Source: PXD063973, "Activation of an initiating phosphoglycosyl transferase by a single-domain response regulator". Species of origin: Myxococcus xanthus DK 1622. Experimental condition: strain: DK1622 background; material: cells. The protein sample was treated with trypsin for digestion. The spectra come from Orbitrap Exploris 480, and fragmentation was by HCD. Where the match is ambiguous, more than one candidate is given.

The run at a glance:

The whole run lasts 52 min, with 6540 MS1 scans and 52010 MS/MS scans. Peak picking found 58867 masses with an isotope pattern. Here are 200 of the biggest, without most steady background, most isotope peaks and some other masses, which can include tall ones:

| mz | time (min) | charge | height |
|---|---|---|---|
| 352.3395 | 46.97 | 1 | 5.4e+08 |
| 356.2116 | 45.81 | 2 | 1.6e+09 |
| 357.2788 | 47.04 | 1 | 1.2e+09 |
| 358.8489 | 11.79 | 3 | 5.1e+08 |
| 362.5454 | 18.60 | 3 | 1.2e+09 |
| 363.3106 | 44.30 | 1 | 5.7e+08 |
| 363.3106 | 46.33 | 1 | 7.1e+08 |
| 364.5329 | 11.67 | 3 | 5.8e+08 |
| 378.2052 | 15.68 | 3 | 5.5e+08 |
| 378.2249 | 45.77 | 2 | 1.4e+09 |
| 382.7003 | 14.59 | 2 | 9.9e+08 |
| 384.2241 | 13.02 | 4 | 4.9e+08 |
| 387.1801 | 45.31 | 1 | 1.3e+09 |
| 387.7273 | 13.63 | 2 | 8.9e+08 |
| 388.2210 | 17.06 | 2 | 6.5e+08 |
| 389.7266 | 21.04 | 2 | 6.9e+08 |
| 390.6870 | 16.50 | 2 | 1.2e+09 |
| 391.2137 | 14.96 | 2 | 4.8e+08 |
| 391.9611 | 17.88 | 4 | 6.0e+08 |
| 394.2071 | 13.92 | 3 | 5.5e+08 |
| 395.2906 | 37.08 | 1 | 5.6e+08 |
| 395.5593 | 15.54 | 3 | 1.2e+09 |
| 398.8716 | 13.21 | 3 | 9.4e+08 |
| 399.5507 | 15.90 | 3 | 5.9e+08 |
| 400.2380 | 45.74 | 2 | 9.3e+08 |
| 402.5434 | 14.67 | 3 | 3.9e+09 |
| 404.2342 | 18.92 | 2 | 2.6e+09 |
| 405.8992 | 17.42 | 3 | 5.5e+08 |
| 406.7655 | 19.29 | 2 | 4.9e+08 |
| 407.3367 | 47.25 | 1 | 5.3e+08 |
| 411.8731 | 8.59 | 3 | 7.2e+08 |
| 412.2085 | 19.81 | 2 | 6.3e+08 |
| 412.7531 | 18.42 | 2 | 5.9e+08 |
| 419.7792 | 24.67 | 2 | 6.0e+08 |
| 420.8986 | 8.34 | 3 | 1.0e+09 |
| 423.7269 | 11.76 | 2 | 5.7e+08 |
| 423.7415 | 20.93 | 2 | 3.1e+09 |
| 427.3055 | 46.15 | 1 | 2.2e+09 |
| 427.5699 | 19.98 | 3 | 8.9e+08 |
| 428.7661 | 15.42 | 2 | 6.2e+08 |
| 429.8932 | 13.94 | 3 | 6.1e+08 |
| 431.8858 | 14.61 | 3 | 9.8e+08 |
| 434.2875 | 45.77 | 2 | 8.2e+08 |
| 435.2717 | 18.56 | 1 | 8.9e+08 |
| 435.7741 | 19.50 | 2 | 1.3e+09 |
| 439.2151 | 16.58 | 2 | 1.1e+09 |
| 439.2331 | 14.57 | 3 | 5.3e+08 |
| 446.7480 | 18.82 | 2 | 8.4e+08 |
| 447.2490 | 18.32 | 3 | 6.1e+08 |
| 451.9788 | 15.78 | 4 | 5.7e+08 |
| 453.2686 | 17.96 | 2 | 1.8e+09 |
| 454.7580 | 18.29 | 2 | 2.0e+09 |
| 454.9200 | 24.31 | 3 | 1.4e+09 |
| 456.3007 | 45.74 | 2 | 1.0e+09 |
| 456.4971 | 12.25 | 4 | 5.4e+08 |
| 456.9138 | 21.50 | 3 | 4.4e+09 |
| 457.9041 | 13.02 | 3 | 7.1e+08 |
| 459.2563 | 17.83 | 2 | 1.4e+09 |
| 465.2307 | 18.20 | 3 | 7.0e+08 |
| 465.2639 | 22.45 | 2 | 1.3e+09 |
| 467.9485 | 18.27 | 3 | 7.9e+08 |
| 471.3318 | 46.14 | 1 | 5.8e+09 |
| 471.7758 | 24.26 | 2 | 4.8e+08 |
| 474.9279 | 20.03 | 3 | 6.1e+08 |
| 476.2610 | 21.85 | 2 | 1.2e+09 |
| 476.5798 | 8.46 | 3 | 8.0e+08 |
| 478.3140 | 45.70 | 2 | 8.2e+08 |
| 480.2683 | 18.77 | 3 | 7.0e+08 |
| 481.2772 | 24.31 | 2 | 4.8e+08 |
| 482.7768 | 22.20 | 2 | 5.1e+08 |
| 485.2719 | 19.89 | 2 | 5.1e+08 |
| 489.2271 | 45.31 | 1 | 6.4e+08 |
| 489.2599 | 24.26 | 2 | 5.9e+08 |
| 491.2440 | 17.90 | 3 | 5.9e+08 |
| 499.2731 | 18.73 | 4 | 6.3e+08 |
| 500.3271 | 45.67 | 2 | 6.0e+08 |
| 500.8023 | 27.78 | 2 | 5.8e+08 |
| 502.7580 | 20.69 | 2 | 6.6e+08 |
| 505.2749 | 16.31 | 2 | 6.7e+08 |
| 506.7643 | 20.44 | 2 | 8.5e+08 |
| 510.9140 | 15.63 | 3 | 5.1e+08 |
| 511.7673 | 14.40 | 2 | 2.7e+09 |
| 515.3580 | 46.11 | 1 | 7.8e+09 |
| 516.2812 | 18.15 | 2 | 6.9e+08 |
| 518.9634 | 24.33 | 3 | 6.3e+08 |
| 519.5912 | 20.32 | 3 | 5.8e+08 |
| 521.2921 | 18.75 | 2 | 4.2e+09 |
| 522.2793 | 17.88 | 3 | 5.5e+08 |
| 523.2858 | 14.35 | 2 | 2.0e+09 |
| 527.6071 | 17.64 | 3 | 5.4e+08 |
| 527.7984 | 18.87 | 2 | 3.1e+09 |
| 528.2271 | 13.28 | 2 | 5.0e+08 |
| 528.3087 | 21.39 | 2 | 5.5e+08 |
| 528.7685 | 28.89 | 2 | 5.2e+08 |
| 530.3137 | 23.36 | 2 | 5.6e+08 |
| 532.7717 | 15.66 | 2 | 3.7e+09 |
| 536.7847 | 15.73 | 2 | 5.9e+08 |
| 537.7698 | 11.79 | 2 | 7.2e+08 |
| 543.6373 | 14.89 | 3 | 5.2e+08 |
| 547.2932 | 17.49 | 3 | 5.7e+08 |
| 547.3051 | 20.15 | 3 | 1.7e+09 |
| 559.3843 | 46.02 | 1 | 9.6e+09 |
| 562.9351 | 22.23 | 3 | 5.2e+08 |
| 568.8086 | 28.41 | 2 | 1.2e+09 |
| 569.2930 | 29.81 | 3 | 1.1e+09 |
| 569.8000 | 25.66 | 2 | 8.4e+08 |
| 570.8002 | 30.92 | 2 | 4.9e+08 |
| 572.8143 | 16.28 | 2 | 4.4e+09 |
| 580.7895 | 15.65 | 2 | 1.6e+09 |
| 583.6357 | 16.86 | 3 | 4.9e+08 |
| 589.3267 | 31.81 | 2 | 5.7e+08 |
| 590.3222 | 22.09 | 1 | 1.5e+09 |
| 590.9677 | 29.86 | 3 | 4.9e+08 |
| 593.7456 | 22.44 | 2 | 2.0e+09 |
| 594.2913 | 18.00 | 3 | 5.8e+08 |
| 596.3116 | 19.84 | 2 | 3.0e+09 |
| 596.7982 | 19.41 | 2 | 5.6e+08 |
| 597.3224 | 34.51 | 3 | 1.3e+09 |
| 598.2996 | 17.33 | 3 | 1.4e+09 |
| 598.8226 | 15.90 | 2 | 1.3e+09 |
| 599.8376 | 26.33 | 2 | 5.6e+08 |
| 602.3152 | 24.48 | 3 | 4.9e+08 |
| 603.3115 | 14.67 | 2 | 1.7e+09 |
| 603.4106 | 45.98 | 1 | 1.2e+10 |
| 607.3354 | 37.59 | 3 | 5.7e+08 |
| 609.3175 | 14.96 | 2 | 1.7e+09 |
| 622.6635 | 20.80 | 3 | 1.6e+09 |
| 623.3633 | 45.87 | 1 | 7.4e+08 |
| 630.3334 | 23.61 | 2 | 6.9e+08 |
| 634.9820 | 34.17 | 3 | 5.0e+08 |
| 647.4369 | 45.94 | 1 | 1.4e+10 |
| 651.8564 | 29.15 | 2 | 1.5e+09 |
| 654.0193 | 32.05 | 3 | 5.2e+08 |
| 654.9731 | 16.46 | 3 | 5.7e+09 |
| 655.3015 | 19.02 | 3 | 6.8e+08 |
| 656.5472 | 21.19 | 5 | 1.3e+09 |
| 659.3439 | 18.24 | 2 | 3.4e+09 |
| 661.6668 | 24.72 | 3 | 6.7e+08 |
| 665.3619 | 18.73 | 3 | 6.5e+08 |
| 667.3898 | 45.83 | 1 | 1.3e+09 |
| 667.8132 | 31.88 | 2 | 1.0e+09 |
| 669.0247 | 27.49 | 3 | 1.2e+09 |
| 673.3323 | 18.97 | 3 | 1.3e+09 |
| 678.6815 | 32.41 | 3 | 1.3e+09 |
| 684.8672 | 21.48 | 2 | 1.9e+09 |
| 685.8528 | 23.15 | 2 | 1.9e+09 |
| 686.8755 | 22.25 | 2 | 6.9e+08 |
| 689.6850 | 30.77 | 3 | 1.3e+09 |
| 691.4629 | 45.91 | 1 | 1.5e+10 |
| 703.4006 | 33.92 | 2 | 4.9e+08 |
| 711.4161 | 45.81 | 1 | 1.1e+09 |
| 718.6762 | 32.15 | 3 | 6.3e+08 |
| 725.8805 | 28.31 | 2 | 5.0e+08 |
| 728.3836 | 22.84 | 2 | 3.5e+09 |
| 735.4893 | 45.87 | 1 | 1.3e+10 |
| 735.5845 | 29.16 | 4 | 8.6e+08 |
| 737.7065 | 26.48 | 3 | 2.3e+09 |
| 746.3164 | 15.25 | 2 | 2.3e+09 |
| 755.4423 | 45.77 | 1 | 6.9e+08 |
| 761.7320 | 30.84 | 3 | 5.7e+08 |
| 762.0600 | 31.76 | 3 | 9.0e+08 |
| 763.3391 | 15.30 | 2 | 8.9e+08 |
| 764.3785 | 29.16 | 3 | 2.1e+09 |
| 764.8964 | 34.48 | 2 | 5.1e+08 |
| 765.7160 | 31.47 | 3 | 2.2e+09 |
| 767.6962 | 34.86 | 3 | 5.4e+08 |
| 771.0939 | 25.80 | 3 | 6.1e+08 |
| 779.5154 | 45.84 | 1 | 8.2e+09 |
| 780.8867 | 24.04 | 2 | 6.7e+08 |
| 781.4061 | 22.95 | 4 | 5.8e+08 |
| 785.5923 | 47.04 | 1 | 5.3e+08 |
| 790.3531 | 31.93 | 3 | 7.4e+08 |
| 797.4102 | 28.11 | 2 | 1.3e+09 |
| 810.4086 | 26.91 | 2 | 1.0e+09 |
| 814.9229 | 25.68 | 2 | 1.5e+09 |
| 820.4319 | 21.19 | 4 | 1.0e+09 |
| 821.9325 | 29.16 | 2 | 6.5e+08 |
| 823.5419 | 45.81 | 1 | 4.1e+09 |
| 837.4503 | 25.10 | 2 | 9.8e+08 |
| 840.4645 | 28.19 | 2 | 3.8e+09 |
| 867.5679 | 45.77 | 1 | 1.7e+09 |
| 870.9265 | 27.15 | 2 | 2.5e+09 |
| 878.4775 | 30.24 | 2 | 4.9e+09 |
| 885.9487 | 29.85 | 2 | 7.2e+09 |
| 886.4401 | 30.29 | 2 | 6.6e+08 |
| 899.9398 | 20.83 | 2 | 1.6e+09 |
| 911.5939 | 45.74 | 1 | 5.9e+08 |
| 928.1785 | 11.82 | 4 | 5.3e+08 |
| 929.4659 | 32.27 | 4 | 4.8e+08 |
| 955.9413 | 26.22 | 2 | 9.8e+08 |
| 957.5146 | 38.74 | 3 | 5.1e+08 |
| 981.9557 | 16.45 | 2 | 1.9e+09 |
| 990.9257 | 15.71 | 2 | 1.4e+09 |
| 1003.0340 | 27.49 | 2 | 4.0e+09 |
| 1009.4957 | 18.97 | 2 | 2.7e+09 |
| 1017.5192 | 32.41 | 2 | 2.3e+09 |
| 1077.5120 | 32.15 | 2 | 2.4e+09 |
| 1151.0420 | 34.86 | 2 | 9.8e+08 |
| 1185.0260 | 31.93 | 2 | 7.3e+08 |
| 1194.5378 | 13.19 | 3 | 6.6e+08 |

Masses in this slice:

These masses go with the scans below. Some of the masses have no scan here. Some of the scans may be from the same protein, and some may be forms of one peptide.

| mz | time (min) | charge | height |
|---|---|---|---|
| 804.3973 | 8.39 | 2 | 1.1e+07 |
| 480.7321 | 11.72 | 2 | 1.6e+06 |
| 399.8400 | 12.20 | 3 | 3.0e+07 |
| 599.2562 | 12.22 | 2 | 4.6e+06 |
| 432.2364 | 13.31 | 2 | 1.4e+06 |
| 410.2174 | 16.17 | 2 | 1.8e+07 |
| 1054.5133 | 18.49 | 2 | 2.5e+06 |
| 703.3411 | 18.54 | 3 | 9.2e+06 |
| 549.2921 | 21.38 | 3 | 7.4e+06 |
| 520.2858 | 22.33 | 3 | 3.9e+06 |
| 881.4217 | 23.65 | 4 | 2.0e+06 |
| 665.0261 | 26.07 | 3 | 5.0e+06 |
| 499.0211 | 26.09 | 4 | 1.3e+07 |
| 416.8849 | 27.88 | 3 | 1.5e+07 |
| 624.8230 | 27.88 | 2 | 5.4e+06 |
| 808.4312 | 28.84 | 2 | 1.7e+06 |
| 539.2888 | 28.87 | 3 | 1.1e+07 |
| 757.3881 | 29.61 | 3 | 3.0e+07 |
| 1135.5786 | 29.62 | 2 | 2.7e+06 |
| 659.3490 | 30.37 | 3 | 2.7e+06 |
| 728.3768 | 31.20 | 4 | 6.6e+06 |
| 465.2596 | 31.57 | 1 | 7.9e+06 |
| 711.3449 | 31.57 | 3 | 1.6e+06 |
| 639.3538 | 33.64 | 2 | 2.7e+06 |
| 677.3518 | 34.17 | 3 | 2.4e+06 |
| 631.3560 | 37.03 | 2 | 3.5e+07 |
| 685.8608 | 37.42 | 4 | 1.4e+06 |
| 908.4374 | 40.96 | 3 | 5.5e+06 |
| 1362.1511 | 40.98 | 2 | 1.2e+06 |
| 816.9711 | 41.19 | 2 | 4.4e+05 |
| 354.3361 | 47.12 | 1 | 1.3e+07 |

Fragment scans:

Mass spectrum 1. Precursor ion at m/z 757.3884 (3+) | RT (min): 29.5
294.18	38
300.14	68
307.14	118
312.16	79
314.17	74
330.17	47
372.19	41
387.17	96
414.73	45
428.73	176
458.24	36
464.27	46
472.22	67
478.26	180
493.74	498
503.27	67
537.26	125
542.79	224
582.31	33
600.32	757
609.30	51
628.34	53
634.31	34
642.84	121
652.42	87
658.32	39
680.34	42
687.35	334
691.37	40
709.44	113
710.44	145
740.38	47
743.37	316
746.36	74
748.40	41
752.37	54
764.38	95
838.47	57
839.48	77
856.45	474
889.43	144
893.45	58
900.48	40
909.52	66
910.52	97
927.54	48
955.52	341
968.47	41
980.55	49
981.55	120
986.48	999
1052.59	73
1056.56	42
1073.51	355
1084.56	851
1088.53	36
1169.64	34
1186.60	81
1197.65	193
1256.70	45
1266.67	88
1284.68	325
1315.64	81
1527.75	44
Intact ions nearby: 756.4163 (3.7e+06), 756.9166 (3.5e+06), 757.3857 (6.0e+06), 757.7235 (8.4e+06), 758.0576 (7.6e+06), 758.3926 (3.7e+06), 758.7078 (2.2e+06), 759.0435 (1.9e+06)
Likeliest peptide: ARTEGLDLVEISPMASPPVC[Carbamidomethyl]K
Estimated probability: 99%
Peak labels: 986.48 is y9 | 1084.56 is b10 | 600.32 is y5 | 493.74 is y9^2+ | 856.45 is b8 | 1073.51 is y10 | 955.52 is b9 | 687.35 is y6 | 1284.68 is b12 | 743.37 is b7 | 542.79 is b10^2+ | 1197.65 is b11 | 478.26 is b9^2+ | 428.73 is b8^2+ | 889.43 is y8 | 537.26 is y10^2+ | 642.84 is b12^2+ | 307.14 is y2 | 387.17 is int. SPMA | 1266.67 is b12-H2O | 1315.64 is y12 | 1186.60 is y11 | 312.16 is int. EIS-H2O | 300.14 is int. PMA | 503.27 is y4 | 628.34 is b6 | 330.17 is int. EIS | 740.38 is y7-H2O | 372.19 is b7^2+ | 968.47 is y9-H2O | 691.37 is b13^2+ | 658.32 is y12^2+ | 294.18 is int. PPV | 458.24 is b4
Likely also present: ALEFAAAEGPPALVR (2+), giving 314.17 is b3 | 652.42 is y6 | 709.44 is y7 | 838.47 is y8 | 980.55 is y10

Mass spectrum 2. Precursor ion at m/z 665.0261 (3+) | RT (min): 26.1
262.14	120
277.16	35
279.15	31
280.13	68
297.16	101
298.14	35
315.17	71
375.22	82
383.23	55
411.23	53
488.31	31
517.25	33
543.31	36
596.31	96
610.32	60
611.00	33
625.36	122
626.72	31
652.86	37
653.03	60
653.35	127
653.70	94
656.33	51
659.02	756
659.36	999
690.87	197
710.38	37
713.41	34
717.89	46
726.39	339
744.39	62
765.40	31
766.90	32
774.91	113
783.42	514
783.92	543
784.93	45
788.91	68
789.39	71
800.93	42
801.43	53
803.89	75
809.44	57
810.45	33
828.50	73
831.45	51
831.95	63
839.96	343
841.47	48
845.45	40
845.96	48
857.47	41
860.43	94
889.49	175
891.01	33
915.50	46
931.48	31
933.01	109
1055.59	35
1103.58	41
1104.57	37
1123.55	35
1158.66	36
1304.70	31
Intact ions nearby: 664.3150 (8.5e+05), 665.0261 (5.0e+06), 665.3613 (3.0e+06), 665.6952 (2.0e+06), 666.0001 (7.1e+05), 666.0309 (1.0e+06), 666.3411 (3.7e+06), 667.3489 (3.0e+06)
Likeliest peptide: QSVLNAMANVRPSHLLDK
Estimated probability: 99%
Peak labels: 659.36 is precursor-NH3^3+ | 659.02 is precursor-H2O^3+ | 783.92 is y14^2+ isotope | 783.42 is y14^2+ | 839.96 is y15^2+ | 726.39 is y13^2+ | 690.87 is y12^2+ | 889.49 is y16^2+ | 625.36 is y5 | 262.14 is y2 | 774.91 is y14-NH3^2+ | 933.01 is y17^2+ | 297.16 is b3-H2O | 596.31 is b6-NH3 | 375.22 is y3 | 315.17 is b3 | 831.95 is y15-NH3^2+ isotope | 744.39 is b14-H2O^2+ | 809.44 is y7 | 801.43 is b15-NH3^2+ | 411.23 is b4-NH3 | 831.45 is y15-NH3^2+ | 717.89 is y13-NH3^2+ | 800.93 is b15-H2O^2+ | 857.47 is b16-H2O^2+ | 298.14 is b3-NH3 | 488.31 is y4

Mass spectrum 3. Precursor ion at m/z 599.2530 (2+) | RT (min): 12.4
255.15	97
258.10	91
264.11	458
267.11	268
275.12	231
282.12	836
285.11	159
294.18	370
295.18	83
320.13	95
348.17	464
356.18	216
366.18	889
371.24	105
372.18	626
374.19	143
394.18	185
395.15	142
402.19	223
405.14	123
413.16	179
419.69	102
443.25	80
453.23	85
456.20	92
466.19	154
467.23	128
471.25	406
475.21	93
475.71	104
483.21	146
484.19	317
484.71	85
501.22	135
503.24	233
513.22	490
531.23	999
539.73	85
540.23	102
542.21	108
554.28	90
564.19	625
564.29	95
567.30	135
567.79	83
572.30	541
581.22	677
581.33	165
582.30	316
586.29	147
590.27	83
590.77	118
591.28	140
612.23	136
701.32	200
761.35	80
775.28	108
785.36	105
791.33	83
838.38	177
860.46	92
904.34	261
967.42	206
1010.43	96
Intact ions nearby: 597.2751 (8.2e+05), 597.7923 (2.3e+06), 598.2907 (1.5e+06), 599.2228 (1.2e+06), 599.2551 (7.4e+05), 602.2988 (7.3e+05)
Likeliest peptide: TEEHDYEFK
Estimated probability: 90%
Peak labels: 294.18 is y2 | 904.34 is b7 | 967.42 is y7 | 701.32 is y5 | 838.38 is y6 | 586.29 is y4 | 612.23 is b5 | 775.28 is b6 | 475.71 is y7-NH3^2+ | 419.69 is y6^2+ | 540.23 is y8-NH3^2+ | 475.21 is y7-H2O^2+ | 539.73 is y8-H2O^2+

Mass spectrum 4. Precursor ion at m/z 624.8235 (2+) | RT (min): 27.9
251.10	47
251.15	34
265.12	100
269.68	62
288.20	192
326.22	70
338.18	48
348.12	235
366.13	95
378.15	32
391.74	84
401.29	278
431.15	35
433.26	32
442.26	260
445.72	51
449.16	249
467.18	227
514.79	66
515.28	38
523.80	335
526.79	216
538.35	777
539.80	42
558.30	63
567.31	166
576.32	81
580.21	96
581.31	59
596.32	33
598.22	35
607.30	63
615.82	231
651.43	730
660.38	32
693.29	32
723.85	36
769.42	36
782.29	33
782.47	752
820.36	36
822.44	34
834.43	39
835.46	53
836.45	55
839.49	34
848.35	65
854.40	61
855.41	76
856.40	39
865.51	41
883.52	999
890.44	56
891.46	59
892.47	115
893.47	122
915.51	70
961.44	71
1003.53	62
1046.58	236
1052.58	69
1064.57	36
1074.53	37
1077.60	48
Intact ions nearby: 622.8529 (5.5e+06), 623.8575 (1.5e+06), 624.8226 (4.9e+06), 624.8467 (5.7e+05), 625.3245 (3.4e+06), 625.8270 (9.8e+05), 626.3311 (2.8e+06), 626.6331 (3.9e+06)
Likeliest peptide: DSYTMLHLLR
Estimated probability: 99%
Peak labels: 883.52 is y7 | 538.35 is y4 | 782.47 is y6 | 651.43 is y5 | 523.80 is y8^2+ | 401.29 is y3 | 442.26 is y7^2+ | 449.16 is b4-H2O | 1046.58 is y8 | 348.12 is b3-H2O | 615.82 is precursor-H2O^2+ | 467.18 is b4 | 288.20 is y2 | 567.31 is y9^2+ | 265.12 is int. YT | 580.21 is b5-H2O | 366.13 is b3 | 391.74 is y6^2+ | 961.44 is b8 | 326.22 is y5^2+ | 514.79 is y8-H2O^2+ | 848.35 is b7 | 558.30 is y9-H2O^2+ | 251.10 is int. SY | 865.51 is y7-H2O | 515.28 is y8-NH3^2+ | 1074.53 is b9 | 598.22 is b5 | 251.15 is int. LH | 433.26 is y7-H2O^2+ | 693.29 is b6-H2O

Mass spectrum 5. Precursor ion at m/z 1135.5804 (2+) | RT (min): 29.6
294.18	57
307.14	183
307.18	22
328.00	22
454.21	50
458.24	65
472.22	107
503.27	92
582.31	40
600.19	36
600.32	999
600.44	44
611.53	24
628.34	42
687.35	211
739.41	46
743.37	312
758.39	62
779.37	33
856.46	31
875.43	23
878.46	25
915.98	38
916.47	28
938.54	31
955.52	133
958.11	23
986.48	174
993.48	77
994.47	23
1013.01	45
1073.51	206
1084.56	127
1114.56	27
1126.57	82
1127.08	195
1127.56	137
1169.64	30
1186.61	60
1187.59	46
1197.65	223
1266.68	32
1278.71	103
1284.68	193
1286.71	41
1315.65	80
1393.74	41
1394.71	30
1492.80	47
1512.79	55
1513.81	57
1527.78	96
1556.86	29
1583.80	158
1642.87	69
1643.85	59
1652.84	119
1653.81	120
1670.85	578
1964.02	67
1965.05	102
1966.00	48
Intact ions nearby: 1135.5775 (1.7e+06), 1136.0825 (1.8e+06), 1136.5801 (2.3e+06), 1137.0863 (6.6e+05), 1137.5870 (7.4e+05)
Same neutral mass as scan 1, at another charge and at about the same time. Shared peaks include that scan's y2, y4, y5, y6, y9, y10, y11 and y12.
Likeliest peptide: ARTEGLDLVEISPMASPPVC[Carbamidomethyl]K
Estimated probability: 99%
Peak labels: 600.32 is y5 | 1670.85 is b16 | 743.37 is b7 | 1197.65 is b11 | 687.35 is y6 | 1073.51 is y10 | 1127.08 is precursor-NH3^2+ | 1284.68 is b12 | 307.14 is y2 | 986.48 is y9 | 1583.80 is b15 | 955.52 is b9 | 1084.56 is b10 | 1653.81 is b16-NH3 | 1652.84 is b16-H2O | 1527.78 is y14 | 503.27 is y4 | 1126.57 is precursor-H2O^2+ | 1315.65 is y12 | 1964.02 is b19 | 458.24 is b4 | 758.39 is y7 | 1186.61 is y11 | 294.18 is int. PPV | 1512.79 is b14 | 454.21 is int. PPVC[Carbamidomethyl] | 1013.01 is y19-H2O^2+ | 628.34 is b6 | 1266.68 is b12-H2O | 856.46 is b8 | 878.46 is y16^2+ | 875.43 is b17-H2O^2+

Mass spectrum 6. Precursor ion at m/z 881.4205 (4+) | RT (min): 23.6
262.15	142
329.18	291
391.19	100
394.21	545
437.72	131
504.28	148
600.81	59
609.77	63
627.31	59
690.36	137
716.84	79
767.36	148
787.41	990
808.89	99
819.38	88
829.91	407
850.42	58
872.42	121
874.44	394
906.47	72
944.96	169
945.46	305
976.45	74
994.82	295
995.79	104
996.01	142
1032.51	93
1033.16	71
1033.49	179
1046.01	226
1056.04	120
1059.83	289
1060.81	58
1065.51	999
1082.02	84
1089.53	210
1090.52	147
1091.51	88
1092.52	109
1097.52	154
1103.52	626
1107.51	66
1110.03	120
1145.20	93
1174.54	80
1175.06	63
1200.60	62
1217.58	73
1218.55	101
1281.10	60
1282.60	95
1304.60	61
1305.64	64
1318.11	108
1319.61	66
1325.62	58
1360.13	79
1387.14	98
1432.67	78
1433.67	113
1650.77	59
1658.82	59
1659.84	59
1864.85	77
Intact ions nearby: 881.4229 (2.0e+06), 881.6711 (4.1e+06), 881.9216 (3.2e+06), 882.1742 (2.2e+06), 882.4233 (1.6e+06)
Likeliest peptide: TLNPDPLHASEEGATTTEPKDTQGSASPWLESR
Estimated probability: 99%
Peak labels: 1065.51 is y30^3+ | 787.41 is y6 | 1103.52 is y31^3+ | 394.21 is y6^2+ | 829.91 is y15^2+ | 874.44 is y7 | 945.46 is y8 | 994.82 is y28^3+ | 329.18 is b3 | 1046.01 is y19^2+ | 1089.53 is y10 | 1033.49 is y29^3+ isotope | 944.96 is y17^2+ | 504.28 is y4 | 767.36 is b15^2+ | 262.15 is y2 | 690.36 is y5 | 437.72 is y7^2+ | 1110.03 is y21^2+ | 1433.67 is y13 | 1318.11 is y25^2+ | 391.19 is y3 | 808.89 is b16-H2O^2+ | 1282.60 is y24^2+ | 1032.51 is y9 | 1174.54 is y22^2+ | 716.84 is b14^2+ | 1360.13 is b27-NH3^2+ | 1432.67 is b14 | 1864.85 is b18 | 1217.58 is y11 | 1033.16 is y29^3+ | 1304.60 is b12 | 1281.10 is b25-NH3^2+ | 1658.82 is y15 | 627.31 is int. PKDTQG

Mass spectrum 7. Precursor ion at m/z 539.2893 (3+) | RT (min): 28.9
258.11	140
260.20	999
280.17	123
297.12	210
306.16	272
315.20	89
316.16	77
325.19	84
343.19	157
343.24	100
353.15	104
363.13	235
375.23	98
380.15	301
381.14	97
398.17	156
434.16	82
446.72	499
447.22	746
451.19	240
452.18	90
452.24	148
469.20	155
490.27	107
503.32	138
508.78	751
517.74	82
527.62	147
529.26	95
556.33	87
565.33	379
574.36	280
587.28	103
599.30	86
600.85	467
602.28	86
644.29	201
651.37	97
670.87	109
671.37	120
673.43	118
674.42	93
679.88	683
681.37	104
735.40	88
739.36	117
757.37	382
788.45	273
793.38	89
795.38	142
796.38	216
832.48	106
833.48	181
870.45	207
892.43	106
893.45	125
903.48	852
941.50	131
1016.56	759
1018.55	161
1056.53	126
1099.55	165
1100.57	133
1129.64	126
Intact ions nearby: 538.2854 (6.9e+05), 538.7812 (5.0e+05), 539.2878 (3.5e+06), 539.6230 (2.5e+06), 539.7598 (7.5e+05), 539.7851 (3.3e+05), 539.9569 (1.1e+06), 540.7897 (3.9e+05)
Likeliest peptide: EQGTAILDDVAKDLK
Estimated probability: 99%
Peak labels: 260.20 is y2 | 903.48 is y8 | 1016.56 is y9 | 508.78 is y9^2+ | 679.88 is y13^2+ | 600.85 is y11^2+ | 565.33 is y10^2+ | 574.36 is y5 | 788.45 is y7 | 297.12 is b3-H2O | 398.17 is b4-H2O | 469.20 is b5-H2O | 452.24 is y8^2+ | 258.11 is b2 | 503.32 is y4 | 1129.64 is y10 | 671.37 is y13-NH3^2+ | 673.43 is y6 | 670.87 is y13-H2O^2+ | 375.23 is y3 | 651.37 is y12^2+ | 735.40 is y14-NH3^2+ | 556.33 is y10-H2O^2+

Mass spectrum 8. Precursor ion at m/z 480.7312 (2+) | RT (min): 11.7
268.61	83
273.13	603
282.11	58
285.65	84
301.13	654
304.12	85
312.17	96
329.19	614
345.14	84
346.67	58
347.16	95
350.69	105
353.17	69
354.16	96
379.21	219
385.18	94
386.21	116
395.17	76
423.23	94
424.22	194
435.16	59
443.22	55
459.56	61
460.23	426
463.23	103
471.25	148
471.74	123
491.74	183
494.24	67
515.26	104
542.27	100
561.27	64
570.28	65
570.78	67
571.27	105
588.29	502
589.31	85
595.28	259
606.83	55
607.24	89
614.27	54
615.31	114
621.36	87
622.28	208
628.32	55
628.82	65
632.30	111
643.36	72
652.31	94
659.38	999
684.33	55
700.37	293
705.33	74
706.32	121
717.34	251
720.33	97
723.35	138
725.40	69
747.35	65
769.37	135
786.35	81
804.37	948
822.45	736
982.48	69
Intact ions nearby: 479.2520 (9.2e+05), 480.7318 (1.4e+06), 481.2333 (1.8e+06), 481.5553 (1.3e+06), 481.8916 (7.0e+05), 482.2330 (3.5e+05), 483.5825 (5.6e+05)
Likeliest peptide: GVSEQMPGR
Estimated probability: 99%
Peak labels: 804.37 is y7 | 329.19 is y3 | 588.29 is y5 | 460.23 is y4 | 717.34 is y6 | 571.27 is y5-NH3 | 312.17 is y3-NH3 | 345.14 is int. SEQ | 786.35 is b8 | 443.22 is y8-H2O^2+ | 614.27 is b6-H2O

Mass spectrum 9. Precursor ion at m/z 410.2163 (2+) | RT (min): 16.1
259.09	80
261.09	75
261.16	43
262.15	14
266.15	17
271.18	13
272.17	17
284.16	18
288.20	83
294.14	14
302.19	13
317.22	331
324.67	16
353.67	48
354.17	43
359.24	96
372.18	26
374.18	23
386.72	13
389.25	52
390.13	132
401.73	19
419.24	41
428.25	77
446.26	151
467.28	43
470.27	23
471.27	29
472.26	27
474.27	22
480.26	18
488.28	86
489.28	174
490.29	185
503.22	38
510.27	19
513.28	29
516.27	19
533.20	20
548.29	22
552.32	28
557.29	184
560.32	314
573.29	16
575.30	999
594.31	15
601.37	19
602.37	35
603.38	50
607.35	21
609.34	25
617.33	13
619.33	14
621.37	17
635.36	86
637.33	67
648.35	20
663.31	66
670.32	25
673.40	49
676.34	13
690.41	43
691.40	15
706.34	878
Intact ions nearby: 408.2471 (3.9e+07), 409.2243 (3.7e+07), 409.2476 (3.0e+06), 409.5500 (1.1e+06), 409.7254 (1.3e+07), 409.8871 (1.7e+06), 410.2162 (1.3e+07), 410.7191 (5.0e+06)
Likeliest peptide: LMEELGK
Estimated probability: 90%
Peak labels: 575.30 is y5 | 706.34 is y6 | 317.22 is y3 | 557.29 is y5-H2O | 446.26 is y4 | 390.13 is int. MEE | 259.09 is int. EE | 428.25 is y4-H2O | 261.09 is int. ME | 353.67 is y6^2+ | 354.17 is int. EEL-H2O | 503.22 is b4 | 372.18 is int. EEL | 374.18 is b3

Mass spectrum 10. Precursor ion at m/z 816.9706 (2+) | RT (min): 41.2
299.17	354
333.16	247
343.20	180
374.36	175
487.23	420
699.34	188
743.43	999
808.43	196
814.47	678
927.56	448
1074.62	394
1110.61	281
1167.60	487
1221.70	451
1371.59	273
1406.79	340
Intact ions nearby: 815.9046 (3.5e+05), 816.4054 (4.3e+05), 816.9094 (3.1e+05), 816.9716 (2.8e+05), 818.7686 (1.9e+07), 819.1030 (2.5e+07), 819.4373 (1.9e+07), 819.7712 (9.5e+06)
Likeliest peptide: LLGGAFFLAPGILSEK
Estimated probability: 90%
Peak labels: 743.43 is y7 | 814.47 is y8 | 1221.70 is y11 | 927.56 is y9 | 1074.62 is y10 | 299.17 is int. LGGA | 1406.79 is y14 | 333.16 is int. GGAF

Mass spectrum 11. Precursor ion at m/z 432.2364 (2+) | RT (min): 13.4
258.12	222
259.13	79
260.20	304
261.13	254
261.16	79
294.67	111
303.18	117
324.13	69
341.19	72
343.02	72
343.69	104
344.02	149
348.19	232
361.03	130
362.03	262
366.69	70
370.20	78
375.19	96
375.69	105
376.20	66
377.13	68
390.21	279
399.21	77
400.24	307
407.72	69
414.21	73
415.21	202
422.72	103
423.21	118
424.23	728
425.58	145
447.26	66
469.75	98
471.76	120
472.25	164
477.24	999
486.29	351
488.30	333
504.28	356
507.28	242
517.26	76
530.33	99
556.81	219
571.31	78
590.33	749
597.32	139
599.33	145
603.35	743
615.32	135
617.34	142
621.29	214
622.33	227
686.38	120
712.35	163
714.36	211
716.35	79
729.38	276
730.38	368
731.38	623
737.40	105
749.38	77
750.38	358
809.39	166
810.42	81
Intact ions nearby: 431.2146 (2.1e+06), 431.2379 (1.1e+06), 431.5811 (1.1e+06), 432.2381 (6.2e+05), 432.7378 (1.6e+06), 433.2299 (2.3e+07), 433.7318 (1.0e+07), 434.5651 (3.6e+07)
Likeliest peptide: IM[Oxidation]VGVSGGK
Estimated probability: 99%
Peak labels: 603.35 is y7 | 750.38 is y8 | 504.28 is y6 | 400.24 is precursor-CH4SO^2+ | 261.13 is b2 | 348.19 is y4 | 686.38 is y8-CH4SO | 375.69 is y8^2+ | 343.69 is y8-CH4SO^2+ | 261.16 is y3 | 399.21 is b4-H2O | 366.69 is y8-H2O^2+ | 447.26 is y5
Likely also present: QFISGTGR (2+), giving 390.21 is y4 | 477.24 is y5 | 590.33 is y6 | 737.40 is y7

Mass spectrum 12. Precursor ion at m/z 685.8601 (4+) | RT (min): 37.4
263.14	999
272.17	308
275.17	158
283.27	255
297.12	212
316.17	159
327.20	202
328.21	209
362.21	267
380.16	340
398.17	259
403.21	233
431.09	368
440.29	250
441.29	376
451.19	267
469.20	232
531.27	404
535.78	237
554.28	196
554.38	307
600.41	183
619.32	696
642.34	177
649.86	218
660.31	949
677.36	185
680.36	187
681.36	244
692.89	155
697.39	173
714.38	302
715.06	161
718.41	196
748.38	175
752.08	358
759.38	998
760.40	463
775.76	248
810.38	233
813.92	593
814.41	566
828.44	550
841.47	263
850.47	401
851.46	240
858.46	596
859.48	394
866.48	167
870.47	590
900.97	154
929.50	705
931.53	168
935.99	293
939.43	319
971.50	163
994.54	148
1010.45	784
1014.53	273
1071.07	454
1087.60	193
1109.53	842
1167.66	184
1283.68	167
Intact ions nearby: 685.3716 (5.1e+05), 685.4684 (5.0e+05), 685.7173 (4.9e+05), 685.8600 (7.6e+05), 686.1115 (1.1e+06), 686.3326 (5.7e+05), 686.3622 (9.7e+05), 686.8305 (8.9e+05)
Likeliest peptide: EQGTAILDDVAKDLKDVAVVEQMPR
Estimated probability: 99%
Peak labels: 759.38 is y6 | 660.31 is y5 | 929.50 is y8 | 858.46 is y7 | 828.44 is y23^3+ | 1071.07 is y19^2+ | 531.27 is y4 | 752.08 is y20^3+ | 272.17 is y2 | 714.38 is y19^3+ | 1014.53 is y18^2+ | 841.47 is y15-NH3^2+ | 398.17 is b4-H2O | 775.76 is y21^3+ | 681.36 is precursor-H2O^4+ | 403.21 is y3 | 469.20 is b5-H2O | 297.12 is b3-H2O | 692.89 is y12^2+

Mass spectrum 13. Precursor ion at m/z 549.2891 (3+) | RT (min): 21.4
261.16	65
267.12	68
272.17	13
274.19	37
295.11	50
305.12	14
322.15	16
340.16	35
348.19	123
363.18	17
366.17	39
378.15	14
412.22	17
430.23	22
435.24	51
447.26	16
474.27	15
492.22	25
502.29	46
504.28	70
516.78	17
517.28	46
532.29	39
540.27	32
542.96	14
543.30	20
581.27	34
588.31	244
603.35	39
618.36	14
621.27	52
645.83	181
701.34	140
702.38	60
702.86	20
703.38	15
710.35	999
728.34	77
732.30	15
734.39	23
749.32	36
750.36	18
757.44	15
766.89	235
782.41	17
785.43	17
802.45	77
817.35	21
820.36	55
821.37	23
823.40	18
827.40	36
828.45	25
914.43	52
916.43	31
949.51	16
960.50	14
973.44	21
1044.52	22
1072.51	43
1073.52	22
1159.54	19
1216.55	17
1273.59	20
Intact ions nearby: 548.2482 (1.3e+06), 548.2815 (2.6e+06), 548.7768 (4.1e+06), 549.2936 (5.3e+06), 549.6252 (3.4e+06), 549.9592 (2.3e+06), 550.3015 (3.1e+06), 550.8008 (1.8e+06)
Against scan 11, this peptide measures about 782.39 Da heavier. The peaks in common include scan 11's y3, y4, y5, y6 and y7. Shifted by that mass, divided by the ion's charge: that scan's y8^2+ to 766.89 (y15^2+ here).
Likeliest peptide: LIEDGDRIMVGVSGGK
Estimated probability: 99%
Peak labels: 710.35 is y14^2+ | 588.31 is y12^2+ | 766.89 is y15^2+ | 645.83 is y13^2+ | 701.34 is y14-H2O^2+ | 348.19 is y4 | 504.28 is y6 | 261.16 is y3 | 502.29 is y10^2+ | 603.35 is y7 | 734.39 is y8 | 430.23 is y5-NH3 | 447.26 is y5
Likely also present: SHGVAEFVAQEEMGR (3+), giving 363.18 is y3 | 492.22 is y4 | 581.27 is b6 | 621.27 is y5 | 728.34 is b7 | 749.32 is y6 | 820.36 is y7 | 827.40 is b8

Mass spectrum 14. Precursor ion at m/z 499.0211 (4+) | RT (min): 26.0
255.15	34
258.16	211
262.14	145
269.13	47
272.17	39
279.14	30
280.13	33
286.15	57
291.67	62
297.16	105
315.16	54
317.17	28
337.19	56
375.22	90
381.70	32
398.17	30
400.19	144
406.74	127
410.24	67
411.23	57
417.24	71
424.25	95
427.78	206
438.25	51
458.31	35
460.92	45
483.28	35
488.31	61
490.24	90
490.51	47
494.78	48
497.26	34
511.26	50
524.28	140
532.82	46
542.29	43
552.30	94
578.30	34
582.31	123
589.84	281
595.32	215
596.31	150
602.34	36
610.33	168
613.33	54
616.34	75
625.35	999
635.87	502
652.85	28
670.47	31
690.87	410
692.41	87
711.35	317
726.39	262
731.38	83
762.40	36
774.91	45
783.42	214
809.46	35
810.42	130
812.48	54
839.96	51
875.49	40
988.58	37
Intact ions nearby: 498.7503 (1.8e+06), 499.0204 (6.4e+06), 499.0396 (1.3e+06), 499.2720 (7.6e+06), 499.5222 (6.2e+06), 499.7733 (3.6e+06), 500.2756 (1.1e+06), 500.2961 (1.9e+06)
Same neutral mass as scan 2, at another charge and at about the same time. The peaks in common include scan 2's b3, y2, y3, y4, y12^2+, y13^2+, y14^2+ and y15^2+.
Likeliest peptide: QSVLNAMANVRPSHLLDK
Estimated probability: 99%
Peak labels: 690.87 is y12^2+ | 589.84 is y10^2+ | 726.39 is y13^2+ | 595.32 is b6-H2O | 783.42 is y14^2+ | 596.31 is b6-NH3 | 262.14 is y2 | 524.28 is b5-H2O | 297.16 is b3-H2O | 375.22 is y3 | 616.34 is y11-H2O^2+ | 417.24 is y11^3+ | 410.24 is b4-H2O | 488.31 is y4 | 411.23 is b4-NH3 | 315.16 is b3 | 613.33 is b6 | 839.96 is y15^2+ | 532.82 is y9^2+ | 460.92 is y12^3+ | 774.91 is y14-NH3^2+ | 542.29 is b5 | 809.46 is y7 | 483.28 is y8^2+

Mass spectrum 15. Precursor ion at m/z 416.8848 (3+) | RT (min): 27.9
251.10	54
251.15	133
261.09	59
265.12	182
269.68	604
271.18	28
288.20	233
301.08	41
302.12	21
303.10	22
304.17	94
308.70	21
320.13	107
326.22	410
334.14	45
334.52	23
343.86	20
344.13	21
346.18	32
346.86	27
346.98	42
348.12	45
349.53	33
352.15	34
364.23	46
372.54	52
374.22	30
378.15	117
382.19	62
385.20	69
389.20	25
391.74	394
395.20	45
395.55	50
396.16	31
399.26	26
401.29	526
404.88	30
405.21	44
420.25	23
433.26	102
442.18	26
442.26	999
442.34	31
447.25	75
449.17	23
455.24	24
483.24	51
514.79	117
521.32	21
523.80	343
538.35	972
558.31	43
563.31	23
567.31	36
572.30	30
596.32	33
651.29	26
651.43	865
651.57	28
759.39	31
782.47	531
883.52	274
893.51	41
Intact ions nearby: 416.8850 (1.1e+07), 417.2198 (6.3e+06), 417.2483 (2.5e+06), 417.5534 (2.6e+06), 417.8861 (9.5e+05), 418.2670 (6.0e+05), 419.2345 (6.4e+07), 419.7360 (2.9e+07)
The same neutral mass as scan 4, at another charge and at about the same time. The peaks in common include that scan's y5, y5^2+, y6, y6^2+, y7, y7^2+, y8^2+ and y9^2+.
Likeliest peptide: DSYTMLHLLR
Estimated probability: 99%
Peak labels: 442.26 is y7^2+ | 538.35 is y4 | 651.43 is y5 | 269.68 is y4^2+ | 782.47 is y6 | 401.29 is y3 | 326.22 is y5^2+ | 391.74 is y6^2+ | 523.80 is y8^2+ | 883.52 is y7 | 288.20 is y2 | 265.12 is int. YT | 251.15 is int. LH | 514.79 is y8-H2O^2+ | 378.15 is int. YTM-H2O | 433.26 is y7-H2O^2+ | 251.10 is int. SY | 483.24 is int. TMLH | 364.23 is int. LHL | 334.14 is int. SYT-H2O | 348.12 is b3-H2O | 558.31 is y9-H2O^2+ | 567.31 is y9^2+ | 352.15 is int. SYT | 349.53 is y8^3+ | 346.18 is int. TML | 396.16 is int. YTM | 271.18 is y2-NH3 | 521.32 is y4-NH3

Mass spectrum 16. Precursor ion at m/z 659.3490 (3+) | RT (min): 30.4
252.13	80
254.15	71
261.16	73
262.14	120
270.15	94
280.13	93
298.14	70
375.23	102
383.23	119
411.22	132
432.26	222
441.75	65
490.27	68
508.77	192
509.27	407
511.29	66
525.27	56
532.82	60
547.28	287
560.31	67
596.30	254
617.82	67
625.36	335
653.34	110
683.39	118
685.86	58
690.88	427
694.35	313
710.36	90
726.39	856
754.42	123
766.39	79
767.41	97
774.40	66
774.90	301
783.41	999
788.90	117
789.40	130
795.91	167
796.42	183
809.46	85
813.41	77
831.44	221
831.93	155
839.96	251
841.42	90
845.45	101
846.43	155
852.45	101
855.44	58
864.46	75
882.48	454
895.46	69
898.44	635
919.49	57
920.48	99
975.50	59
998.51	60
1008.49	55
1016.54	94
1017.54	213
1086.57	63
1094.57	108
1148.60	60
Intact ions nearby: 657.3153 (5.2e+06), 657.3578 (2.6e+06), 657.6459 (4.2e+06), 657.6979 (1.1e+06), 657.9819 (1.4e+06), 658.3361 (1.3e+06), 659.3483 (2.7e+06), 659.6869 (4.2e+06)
Compared with scan 14, this peptide measures about 17.03 Da lighter. Recurring here: scan 14's y2, y3, y7, y9^2+, y12^2+, y13^2+, y14^2+ and y15^2+. Moved by the same mass: that scan's b3 to 298.14, b5 to 525.27, b6 to 596.30.
Likeliest peptide: [Gln->pyro-Glu]-QSVLNAMANVRPSHLLDK
Estimated probability: 99%
Peak labels: 783.41 is y14^2+ | 726.39 is y13^2+ | 690.88 is y12^2+ | 774.90 is y14-NH3^2+ | 596.30 is b6 | 839.96 is y15^2+ | 831.44 is y15-NH3^2+ | 411.22 is b4 | 262.14 is y2 | 383.23 is a4 | 653.34 is precursor-H2O^3+ | 375.23 is y3 | 270.15 is a3 | 280.13 is b3-H2O | 809.46 is y7 | 298.14 is b3 | 560.31 is y15^3+ | 774.40 is y14-H2O^2+ | 532.82 is y9^2+ | 525.27 is b5

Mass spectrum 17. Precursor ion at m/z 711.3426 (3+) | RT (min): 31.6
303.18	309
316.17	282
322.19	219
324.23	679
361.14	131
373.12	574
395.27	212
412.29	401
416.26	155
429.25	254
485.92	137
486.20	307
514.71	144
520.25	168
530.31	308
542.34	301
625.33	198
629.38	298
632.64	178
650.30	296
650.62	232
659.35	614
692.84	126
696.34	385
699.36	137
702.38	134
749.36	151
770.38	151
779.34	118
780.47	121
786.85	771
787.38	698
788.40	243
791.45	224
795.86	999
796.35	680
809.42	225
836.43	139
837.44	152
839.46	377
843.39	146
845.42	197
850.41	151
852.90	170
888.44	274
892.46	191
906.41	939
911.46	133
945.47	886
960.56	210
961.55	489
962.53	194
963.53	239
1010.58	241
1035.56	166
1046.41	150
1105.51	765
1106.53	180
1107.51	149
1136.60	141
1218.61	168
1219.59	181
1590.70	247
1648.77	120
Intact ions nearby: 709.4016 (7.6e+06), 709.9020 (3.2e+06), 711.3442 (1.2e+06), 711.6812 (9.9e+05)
Likeliest peptide: AFPIIPC[Carbamidomethyl]DLC[Carbamidomethyl]GTQENLQR
Estimated probability: 90%
Peak labels: 795.86 is y13^2+ | 945.47 is y8 | 786.85 is y13-H2O^2+ | 1105.51 is y9 | 324.23 is int. PII | 659.35 is y5 | 373.12 is int. PC[Carbamidomethyl]D | 696.34 is int. PIIPC[Carbamidomethyl]D | 303.18 is y2 | 530.31 is y4 | 486.20 is int. IPC[Carbamidomethyl]D | 542.34 is b5 | 316.17 is b3 | 888.44 is y7 | 429.25 is b4 | 1590.70 is y13 | 1218.61 is y10 | 416.26 is y3 | 770.38 is y6-NH3 | 843.39 is y14-H2O^2+

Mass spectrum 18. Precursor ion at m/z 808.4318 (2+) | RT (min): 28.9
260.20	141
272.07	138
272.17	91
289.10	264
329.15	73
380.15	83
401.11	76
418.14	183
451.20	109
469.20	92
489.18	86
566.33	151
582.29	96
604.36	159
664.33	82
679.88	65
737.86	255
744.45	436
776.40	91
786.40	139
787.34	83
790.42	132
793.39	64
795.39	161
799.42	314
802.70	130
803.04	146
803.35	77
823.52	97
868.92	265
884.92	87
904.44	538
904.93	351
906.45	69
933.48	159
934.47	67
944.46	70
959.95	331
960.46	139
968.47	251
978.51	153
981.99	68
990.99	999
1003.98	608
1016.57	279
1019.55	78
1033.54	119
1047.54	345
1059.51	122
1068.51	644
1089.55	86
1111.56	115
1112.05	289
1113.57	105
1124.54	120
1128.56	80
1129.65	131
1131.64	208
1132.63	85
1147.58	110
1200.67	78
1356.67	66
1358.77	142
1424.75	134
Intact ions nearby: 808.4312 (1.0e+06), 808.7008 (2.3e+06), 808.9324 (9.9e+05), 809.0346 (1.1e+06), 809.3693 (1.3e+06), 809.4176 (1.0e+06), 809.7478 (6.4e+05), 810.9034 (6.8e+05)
Same neutral mass as scan 7, at another charge and at about the same time. The peaks in common include that scan's y2, y9, y10 and y13^2+.
Likeliest peptide: EQGTAILDDVAKDLK
Estimated probability: 90%
Peak labels: 799.42 is precursor-H2O^2+ | 1016.57 is y9 | 1358.77 is y13 | 260.20 is y2 | 1129.65 is y10 | 582.29 is b6-H2O | 469.20 is b5-H2O | 1200.67 is y11 | 1356.67 is b13 | 679.88 is y13^2+

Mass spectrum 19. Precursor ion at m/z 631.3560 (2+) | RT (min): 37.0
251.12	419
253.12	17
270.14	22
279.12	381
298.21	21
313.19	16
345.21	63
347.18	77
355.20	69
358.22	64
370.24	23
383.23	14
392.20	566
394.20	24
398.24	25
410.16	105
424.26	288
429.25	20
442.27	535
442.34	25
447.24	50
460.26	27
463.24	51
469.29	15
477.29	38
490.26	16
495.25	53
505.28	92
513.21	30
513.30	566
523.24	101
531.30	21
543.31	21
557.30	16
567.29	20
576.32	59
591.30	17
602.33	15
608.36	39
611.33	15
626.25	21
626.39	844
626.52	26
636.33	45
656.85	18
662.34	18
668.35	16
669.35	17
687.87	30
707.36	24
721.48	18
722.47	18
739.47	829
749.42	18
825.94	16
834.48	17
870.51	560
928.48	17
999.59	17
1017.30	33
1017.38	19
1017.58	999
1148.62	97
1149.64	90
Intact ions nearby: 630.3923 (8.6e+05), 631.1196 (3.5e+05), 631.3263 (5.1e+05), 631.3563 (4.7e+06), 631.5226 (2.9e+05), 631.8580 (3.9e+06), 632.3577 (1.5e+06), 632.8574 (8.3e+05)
Likeliest peptide: LMFMILAPTPK
Estimated probability: 99%
Peak labels: 1017.58 is y9 | 626.39 is y6 | 739.47 is y7 | 392.20 is b3 | 513.30 is y5 | 870.51 is y8 | 442.27 is y4 | 251.12 is int. MF-CO | 279.12 is int. MF | 424.26 is y4-H2O | 410.16 is int. MFM | 523.24 is b4 | 1148.62 is y10 | 505.28 is int. FMIL | 358.22 is int. MIL | 345.21 is y3 | 495.25 is a4 | 636.33 is b5 | 370.24 is y7^2+ | 270.14 is int. APT | 298.21 is int. ILA | 429.25 is int. MILA

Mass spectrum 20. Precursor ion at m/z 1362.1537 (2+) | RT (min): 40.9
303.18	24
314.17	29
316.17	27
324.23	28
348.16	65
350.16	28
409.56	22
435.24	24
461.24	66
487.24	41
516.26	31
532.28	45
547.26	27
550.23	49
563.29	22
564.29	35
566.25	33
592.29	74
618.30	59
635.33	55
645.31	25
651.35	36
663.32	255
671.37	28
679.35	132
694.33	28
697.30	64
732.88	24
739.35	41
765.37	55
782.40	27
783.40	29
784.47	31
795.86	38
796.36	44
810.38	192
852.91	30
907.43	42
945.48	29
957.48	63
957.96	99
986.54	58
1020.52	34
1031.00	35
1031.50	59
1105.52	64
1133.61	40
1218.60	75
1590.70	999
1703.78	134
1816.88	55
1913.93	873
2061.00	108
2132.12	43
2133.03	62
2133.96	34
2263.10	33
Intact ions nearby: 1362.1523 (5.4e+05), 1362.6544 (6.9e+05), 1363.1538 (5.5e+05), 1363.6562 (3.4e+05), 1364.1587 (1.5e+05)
Compared with scan 17, this peptide measures about 591.29 Da heavier. The peaks in common include that scan's y2, y8, y9, y10, y13 and y13^2+. Shifted by that mass: that scan's b3 to 907.43 (b8 here), b4 to 1020.52 (b9 here), b5 to 1133.61 (b10 here).
Likeliest peptide: FAELMAFPIIPC[Carbamidomethyl]DLC[Carbamidomethyl]GTQENLQR
Estimated probability: 99%
Peak labels: 1590.70 is y13 | 1913.93 is y16 | 663.32 is b6 | 810.38 is b7 | 1703.78 is y14 | 2061.00 is y17 | 1218.60 is y10 | 592.29 is b5 | 461.24 is b4 | 348.16 is b3 | 1105.52 is y9 | 957.48 is y16^2+ | 1031.50 is y17^2+ isotope | 635.33 is a6 | 1816.88 is y15 | 796.36 is y13^2+ isotope | 907.43 is b8 | 1133.61 is b10 | 795.86 is y13^2+ | 1031.00 is y17^2+ | 564.29 is a5 | 1020.52 is b9 | 2263.10 is y19 | 314.17 is int. AEL | 945.48 is y8 | 350.16 is int. MAF | 324.23 is int. PII | 316.17 is int. LMA | 645.31 is b6-H2O | 303.18 is y2

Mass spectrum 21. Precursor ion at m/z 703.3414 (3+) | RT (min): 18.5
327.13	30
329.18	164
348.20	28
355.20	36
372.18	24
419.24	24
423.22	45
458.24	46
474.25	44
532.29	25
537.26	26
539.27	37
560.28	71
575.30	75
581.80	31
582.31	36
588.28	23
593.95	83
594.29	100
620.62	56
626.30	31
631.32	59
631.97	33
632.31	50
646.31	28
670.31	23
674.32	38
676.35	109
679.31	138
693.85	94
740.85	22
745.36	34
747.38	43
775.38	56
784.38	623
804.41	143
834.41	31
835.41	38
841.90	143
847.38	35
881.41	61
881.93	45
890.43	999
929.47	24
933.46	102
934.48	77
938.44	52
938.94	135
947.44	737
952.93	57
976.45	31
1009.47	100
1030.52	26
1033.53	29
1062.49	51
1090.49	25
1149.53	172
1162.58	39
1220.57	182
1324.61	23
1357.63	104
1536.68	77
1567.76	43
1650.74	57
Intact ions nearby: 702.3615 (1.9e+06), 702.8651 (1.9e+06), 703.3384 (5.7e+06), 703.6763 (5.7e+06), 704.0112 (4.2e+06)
Relative to scan 6, the neutral mass is about 1414.65 Da lighter. Recurring here: that scan's b3. Shifted by that mass, divided by the ion's charge: that scan's y30^3+ to 593.95 (y17^3+ here), y31^3+ to 631.97 (y18^3+ here).
Likeliest peptide: TLNPDPLHASEEGATTTEPK
Estimated probability: 99%
Peak labels: 890.43 is y17^2+ | 947.44 is y18^2+ | 784.38 is y15^2+ | 1220.57 is y12 | 1149.53 is y11 | 329.18 is b3 | 804.41 is y8 | 841.90 is y16^2+ | 679.31 is y13^2+ | 938.94 is y18-NH3^2+ | 676.35 is y6 | 1357.63 is y13 | 933.46 is y9 | 594.29 is y17^3+ isotope | 593.95 is y17^3+ | 575.30 is y5 | 560.28 is int. PDPLH | 881.41 is y17-H2O^2+ | 631.32 is int. PDPLHA | 775.38 is y15-H2O^2+ | 938.44 is y18-H2O^2+ | 1062.49 is y10 | 632.31 is y18^3+ isotope | 423.22 is int. PDPL | 474.25 is y4 | 747.38 is y7 | 1567.76 is y15 | 631.97 is y18^3+ | 327.13 is int. NPD | 348.20 is int. PLH | 419.24 is int. PLHA | 588.28 is b11^2+ | 670.31 is y13-H2O^2+

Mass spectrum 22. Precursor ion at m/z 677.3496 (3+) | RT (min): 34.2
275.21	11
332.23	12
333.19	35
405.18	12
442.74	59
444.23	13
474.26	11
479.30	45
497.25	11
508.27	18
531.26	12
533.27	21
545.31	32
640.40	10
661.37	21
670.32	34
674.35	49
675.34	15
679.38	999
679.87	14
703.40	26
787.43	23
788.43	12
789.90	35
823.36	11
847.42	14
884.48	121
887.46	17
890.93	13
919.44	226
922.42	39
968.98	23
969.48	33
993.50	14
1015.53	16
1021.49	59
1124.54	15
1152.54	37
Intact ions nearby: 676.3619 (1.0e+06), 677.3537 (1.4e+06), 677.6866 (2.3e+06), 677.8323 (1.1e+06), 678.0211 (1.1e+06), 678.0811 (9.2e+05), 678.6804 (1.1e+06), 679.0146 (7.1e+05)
Likeliest peptide: VVGSDGSQLGVM[Oxidation]PLEAALDR
Estimated probability: 90%
Peak labels: 884.48 is y8 | 442.74 is y8^2+ | 674.35 is y6 | 545.31 is y5 | 787.43 is y7 | 474.26 is y4

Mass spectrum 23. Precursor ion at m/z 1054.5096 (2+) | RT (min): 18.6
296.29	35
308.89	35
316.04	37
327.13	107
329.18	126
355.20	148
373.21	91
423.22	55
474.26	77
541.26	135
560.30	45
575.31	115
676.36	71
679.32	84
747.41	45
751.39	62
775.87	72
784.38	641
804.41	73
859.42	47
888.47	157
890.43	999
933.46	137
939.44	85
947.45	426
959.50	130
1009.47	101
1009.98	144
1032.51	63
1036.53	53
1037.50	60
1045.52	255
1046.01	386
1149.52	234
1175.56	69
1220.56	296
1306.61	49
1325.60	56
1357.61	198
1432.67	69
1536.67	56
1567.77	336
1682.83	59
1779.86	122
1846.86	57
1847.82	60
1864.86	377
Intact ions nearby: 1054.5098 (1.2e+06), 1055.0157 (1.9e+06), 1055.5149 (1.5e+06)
The same neutral mass as scan 21, in a different charge state and at about the same time. The peaks in common include scan 21's y11, y12, y13, y13^2+, y15, y15^2+, y17^2+ and y18^2+.
Likeliest peptide: TLNPDPLHASEEGATTTEPK
Estimated probability: 99%
Peak labels: 890.43 is y17^2+ | 784.38 is y15^2+ | 947.45 is y18^2+ | 1046.01 is precursor-NH3^2+ | 1864.86 is b18 | 1567.77 is y15 | 1220.56 is y12 | 1045.52 is precursor-H2O^2+ | 1149.52 is y11 | 1357.61 is y13 | 888.47 is b8 | 355.20 is y3-H2O | 933.46 is y9 | 541.26 is b5 | 959.50 is b9 | 329.18 is b3 | 1779.86 is y17 | 575.31 is y5 | 327.13 is int. NPD | 373.21 is y3 | 679.32 is y13^2+ | 474.26 is y4 | 804.41 is y8 | 775.87 is y15-NH3^2+ | 676.36 is y6 | 1432.67 is b14 | 1175.56 is b11 | 751.39 is b7 | 1847.82 is b18-NH3 | 1846.86 is b18-H2O | 423.22 is int. PDPL | 859.42 is b17-H2O^2+

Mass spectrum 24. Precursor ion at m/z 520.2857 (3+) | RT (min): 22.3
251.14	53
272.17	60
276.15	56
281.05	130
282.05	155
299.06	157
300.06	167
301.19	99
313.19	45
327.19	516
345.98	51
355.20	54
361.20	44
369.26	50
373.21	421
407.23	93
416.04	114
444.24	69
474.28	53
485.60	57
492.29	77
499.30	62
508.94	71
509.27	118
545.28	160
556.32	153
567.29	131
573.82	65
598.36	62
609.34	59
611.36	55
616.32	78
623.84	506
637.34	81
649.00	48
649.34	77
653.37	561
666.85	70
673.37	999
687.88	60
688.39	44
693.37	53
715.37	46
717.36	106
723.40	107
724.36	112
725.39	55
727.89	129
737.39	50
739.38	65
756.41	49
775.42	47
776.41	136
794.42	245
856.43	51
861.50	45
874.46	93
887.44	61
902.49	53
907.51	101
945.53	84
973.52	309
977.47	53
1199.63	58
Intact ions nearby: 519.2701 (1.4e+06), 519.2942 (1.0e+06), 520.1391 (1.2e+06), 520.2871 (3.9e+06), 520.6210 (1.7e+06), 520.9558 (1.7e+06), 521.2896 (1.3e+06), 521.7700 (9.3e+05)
Likeliest peptide: NVVIRPLC[Carbamidomethyl]YAPEK
Estimated probability: 99%
Peak labels: 673.37 is y11^2+ | 623.84 is y10^2+ | 373.21 is y3 | 567.29 is y9^2+ | 444.24 is y4 | 276.15 is y2 | 355.20 is y3-H2O | 977.47 is y8 | 369.26 is int. VIR | 313.19 is b3
Likely also present: GLAHITGSGIPGNLPR (3+), giving 272.17 is y2 | 492.29 is b5 | 499.30 is y4 | 556.32 is y5 | 653.37 is y6 | 737.39 is b8 | 794.42 is b9

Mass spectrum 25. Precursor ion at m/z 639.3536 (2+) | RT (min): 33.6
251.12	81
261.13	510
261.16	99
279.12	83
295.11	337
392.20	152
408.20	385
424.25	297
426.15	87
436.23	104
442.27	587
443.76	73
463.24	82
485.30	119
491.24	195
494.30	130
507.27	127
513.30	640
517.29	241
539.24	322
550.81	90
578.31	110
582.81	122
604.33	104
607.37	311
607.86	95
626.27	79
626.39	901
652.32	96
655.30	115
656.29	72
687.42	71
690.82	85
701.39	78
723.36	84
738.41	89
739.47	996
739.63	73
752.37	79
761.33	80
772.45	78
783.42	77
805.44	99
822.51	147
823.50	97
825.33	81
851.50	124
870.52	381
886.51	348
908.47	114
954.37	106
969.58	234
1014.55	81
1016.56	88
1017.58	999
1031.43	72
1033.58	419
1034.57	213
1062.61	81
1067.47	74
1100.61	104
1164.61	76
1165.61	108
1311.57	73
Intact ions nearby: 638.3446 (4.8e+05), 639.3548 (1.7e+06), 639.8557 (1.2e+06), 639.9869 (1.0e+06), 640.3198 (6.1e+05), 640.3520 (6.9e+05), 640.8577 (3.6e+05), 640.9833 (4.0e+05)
Relative to scan 19, this peptide measures about 16.00 Da heavier. The peaks in common include scan 19's y4, y5, y6, y7, y8 and y9. Shifted by that mass: scan 19's b3 to 408.20, b4 to 539.24, b5 to 652.32, y10 to 1164.61.
Likeliest peptide: LM[Oxidation]FMILAPTPK
Estimated probability: 65%
Runners-up: LMFM[Oxidation]ILAPTPK (35%)
Peak labels under the best match: 1017.58 is y9 | 739.47 is y7 | 626.39 is y6 | 513.30 is y5 | 442.27 is y4 | 261.13 is b2 | 408.20 is b3 | 870.52 is y8 | 295.11 is int. M[Oxidation]F | 539.24 is b4 | 424.25 is y4-H2O | 392.20 is int. FMI | 582.81 is y10^2+ | 1165.61 is y10 isotope | 652.32 is b5 | 550.81 is y10-CH4SO^2+ | 426.15 is int. M[Oxidation]FM | 279.12 is int. FM | 251.12 is int. FM-CO | 1164.61 is y10

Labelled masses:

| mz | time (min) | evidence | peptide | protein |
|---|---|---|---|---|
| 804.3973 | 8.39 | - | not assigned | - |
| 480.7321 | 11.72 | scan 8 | GVSEQMPGR | RNA polymerase sigma-70 region 2 domain-containing protein (Q1DC61) |
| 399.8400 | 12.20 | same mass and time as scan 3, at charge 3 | TEEHDYEFK | infC |
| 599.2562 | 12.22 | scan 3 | TEEHDYEFK | infC |
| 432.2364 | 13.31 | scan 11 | IM[Oxidation]VGVSGGK | ttcA |
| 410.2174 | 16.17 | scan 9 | LMEELGK | ttcA |
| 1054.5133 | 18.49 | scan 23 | TLNPDPLHASEEGATTTEPK | ttcA |
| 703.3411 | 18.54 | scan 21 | TLNPDPLHASEEGATTTEPK | ttcA |
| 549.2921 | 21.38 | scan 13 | LIEDGDRIMVGVSGGK | ttcA |
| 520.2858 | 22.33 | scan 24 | NVVIRPLC[Carbamidomethyl]YAPEK | ttcA |
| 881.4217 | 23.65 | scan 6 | TLNPDPLHASEEGATTTEPKDTQGSASPWLESR | ttcA |
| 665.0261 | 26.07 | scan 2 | QSVLNAMANVRPSHLLDK | ttcA |
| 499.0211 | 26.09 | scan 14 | QSVLNAMANVRPSHLLDK | ttcA |
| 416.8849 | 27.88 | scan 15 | DSYTMLHLLR | ttcA |
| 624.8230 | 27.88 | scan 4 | DSYTMLHLLR | ttcA |
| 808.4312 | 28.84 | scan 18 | EQGTAILDDVAKDLK | infC |
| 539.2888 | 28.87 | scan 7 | EQGTAILDDVAKDLK | infC |
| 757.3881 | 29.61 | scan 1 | ARTEGLDLVEISPMASPPVC[Carbamidomethyl]K | infC |
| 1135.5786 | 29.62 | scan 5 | ARTEGLDLVEISPMASPPVC[Carbamidomethyl]K | infC |
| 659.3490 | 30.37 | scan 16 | [Gln->pyro-Glu]-QSVLNAMANVRPSHLLDK | ttcA |
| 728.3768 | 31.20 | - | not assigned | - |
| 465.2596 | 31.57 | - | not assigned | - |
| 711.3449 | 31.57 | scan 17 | AFPIIPC[Carbamidomethyl]DLC[Carbamidomethyl]GTQENLQR | ttcA |
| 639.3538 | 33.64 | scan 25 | LM[Oxidation]FMILAPTPK (site uncertain) | infC |
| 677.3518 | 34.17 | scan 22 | VVGSDGSQLGVM[Oxidation]PLEAALDR | infC |
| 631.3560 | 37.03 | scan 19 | LMFMILAPTPK | infC |
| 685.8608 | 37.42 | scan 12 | EQGTAILDDVAKDLKDVAVVEQMPR | infC |
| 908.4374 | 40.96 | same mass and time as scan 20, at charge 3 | FAELMAFPIIPC[Carbamidomethyl]DLC[Carbamidomethyl]GTQENLQR | ttcA |
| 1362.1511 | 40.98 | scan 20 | FAELMAFPIIPC[Carbamidomethyl]DLC[Carbamidomethyl]GTQENLQR | ttcA |
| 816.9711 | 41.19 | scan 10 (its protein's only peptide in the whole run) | LLGGAFFLAPGILSEK | Hydrolase, NUDIX family (Q1D8Z2) (rests on one peptide) |
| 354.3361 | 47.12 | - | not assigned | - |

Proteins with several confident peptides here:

- Scans 1, 3, 5, 7, 12, 18, 19, 22 and 25: 6 peptides of Translation initiation factor IF-3 (infC, Q1DES4). These scans cover residues 28-68, 104-112, 141-165 and 170-180 of its 247 residues.
- Scans 2, 4, 6, 9, 11, 13, 14, 15, 16, 17, 20, 21, 23 and 24: 10 peptides of tRNA-cytidine(32) 2-sulfurtransferase (ttcA, Q1CZQ8). These scans cover residues 28-53, 175-187, 192-214, 220-226 and 233-283 of its 284 residues.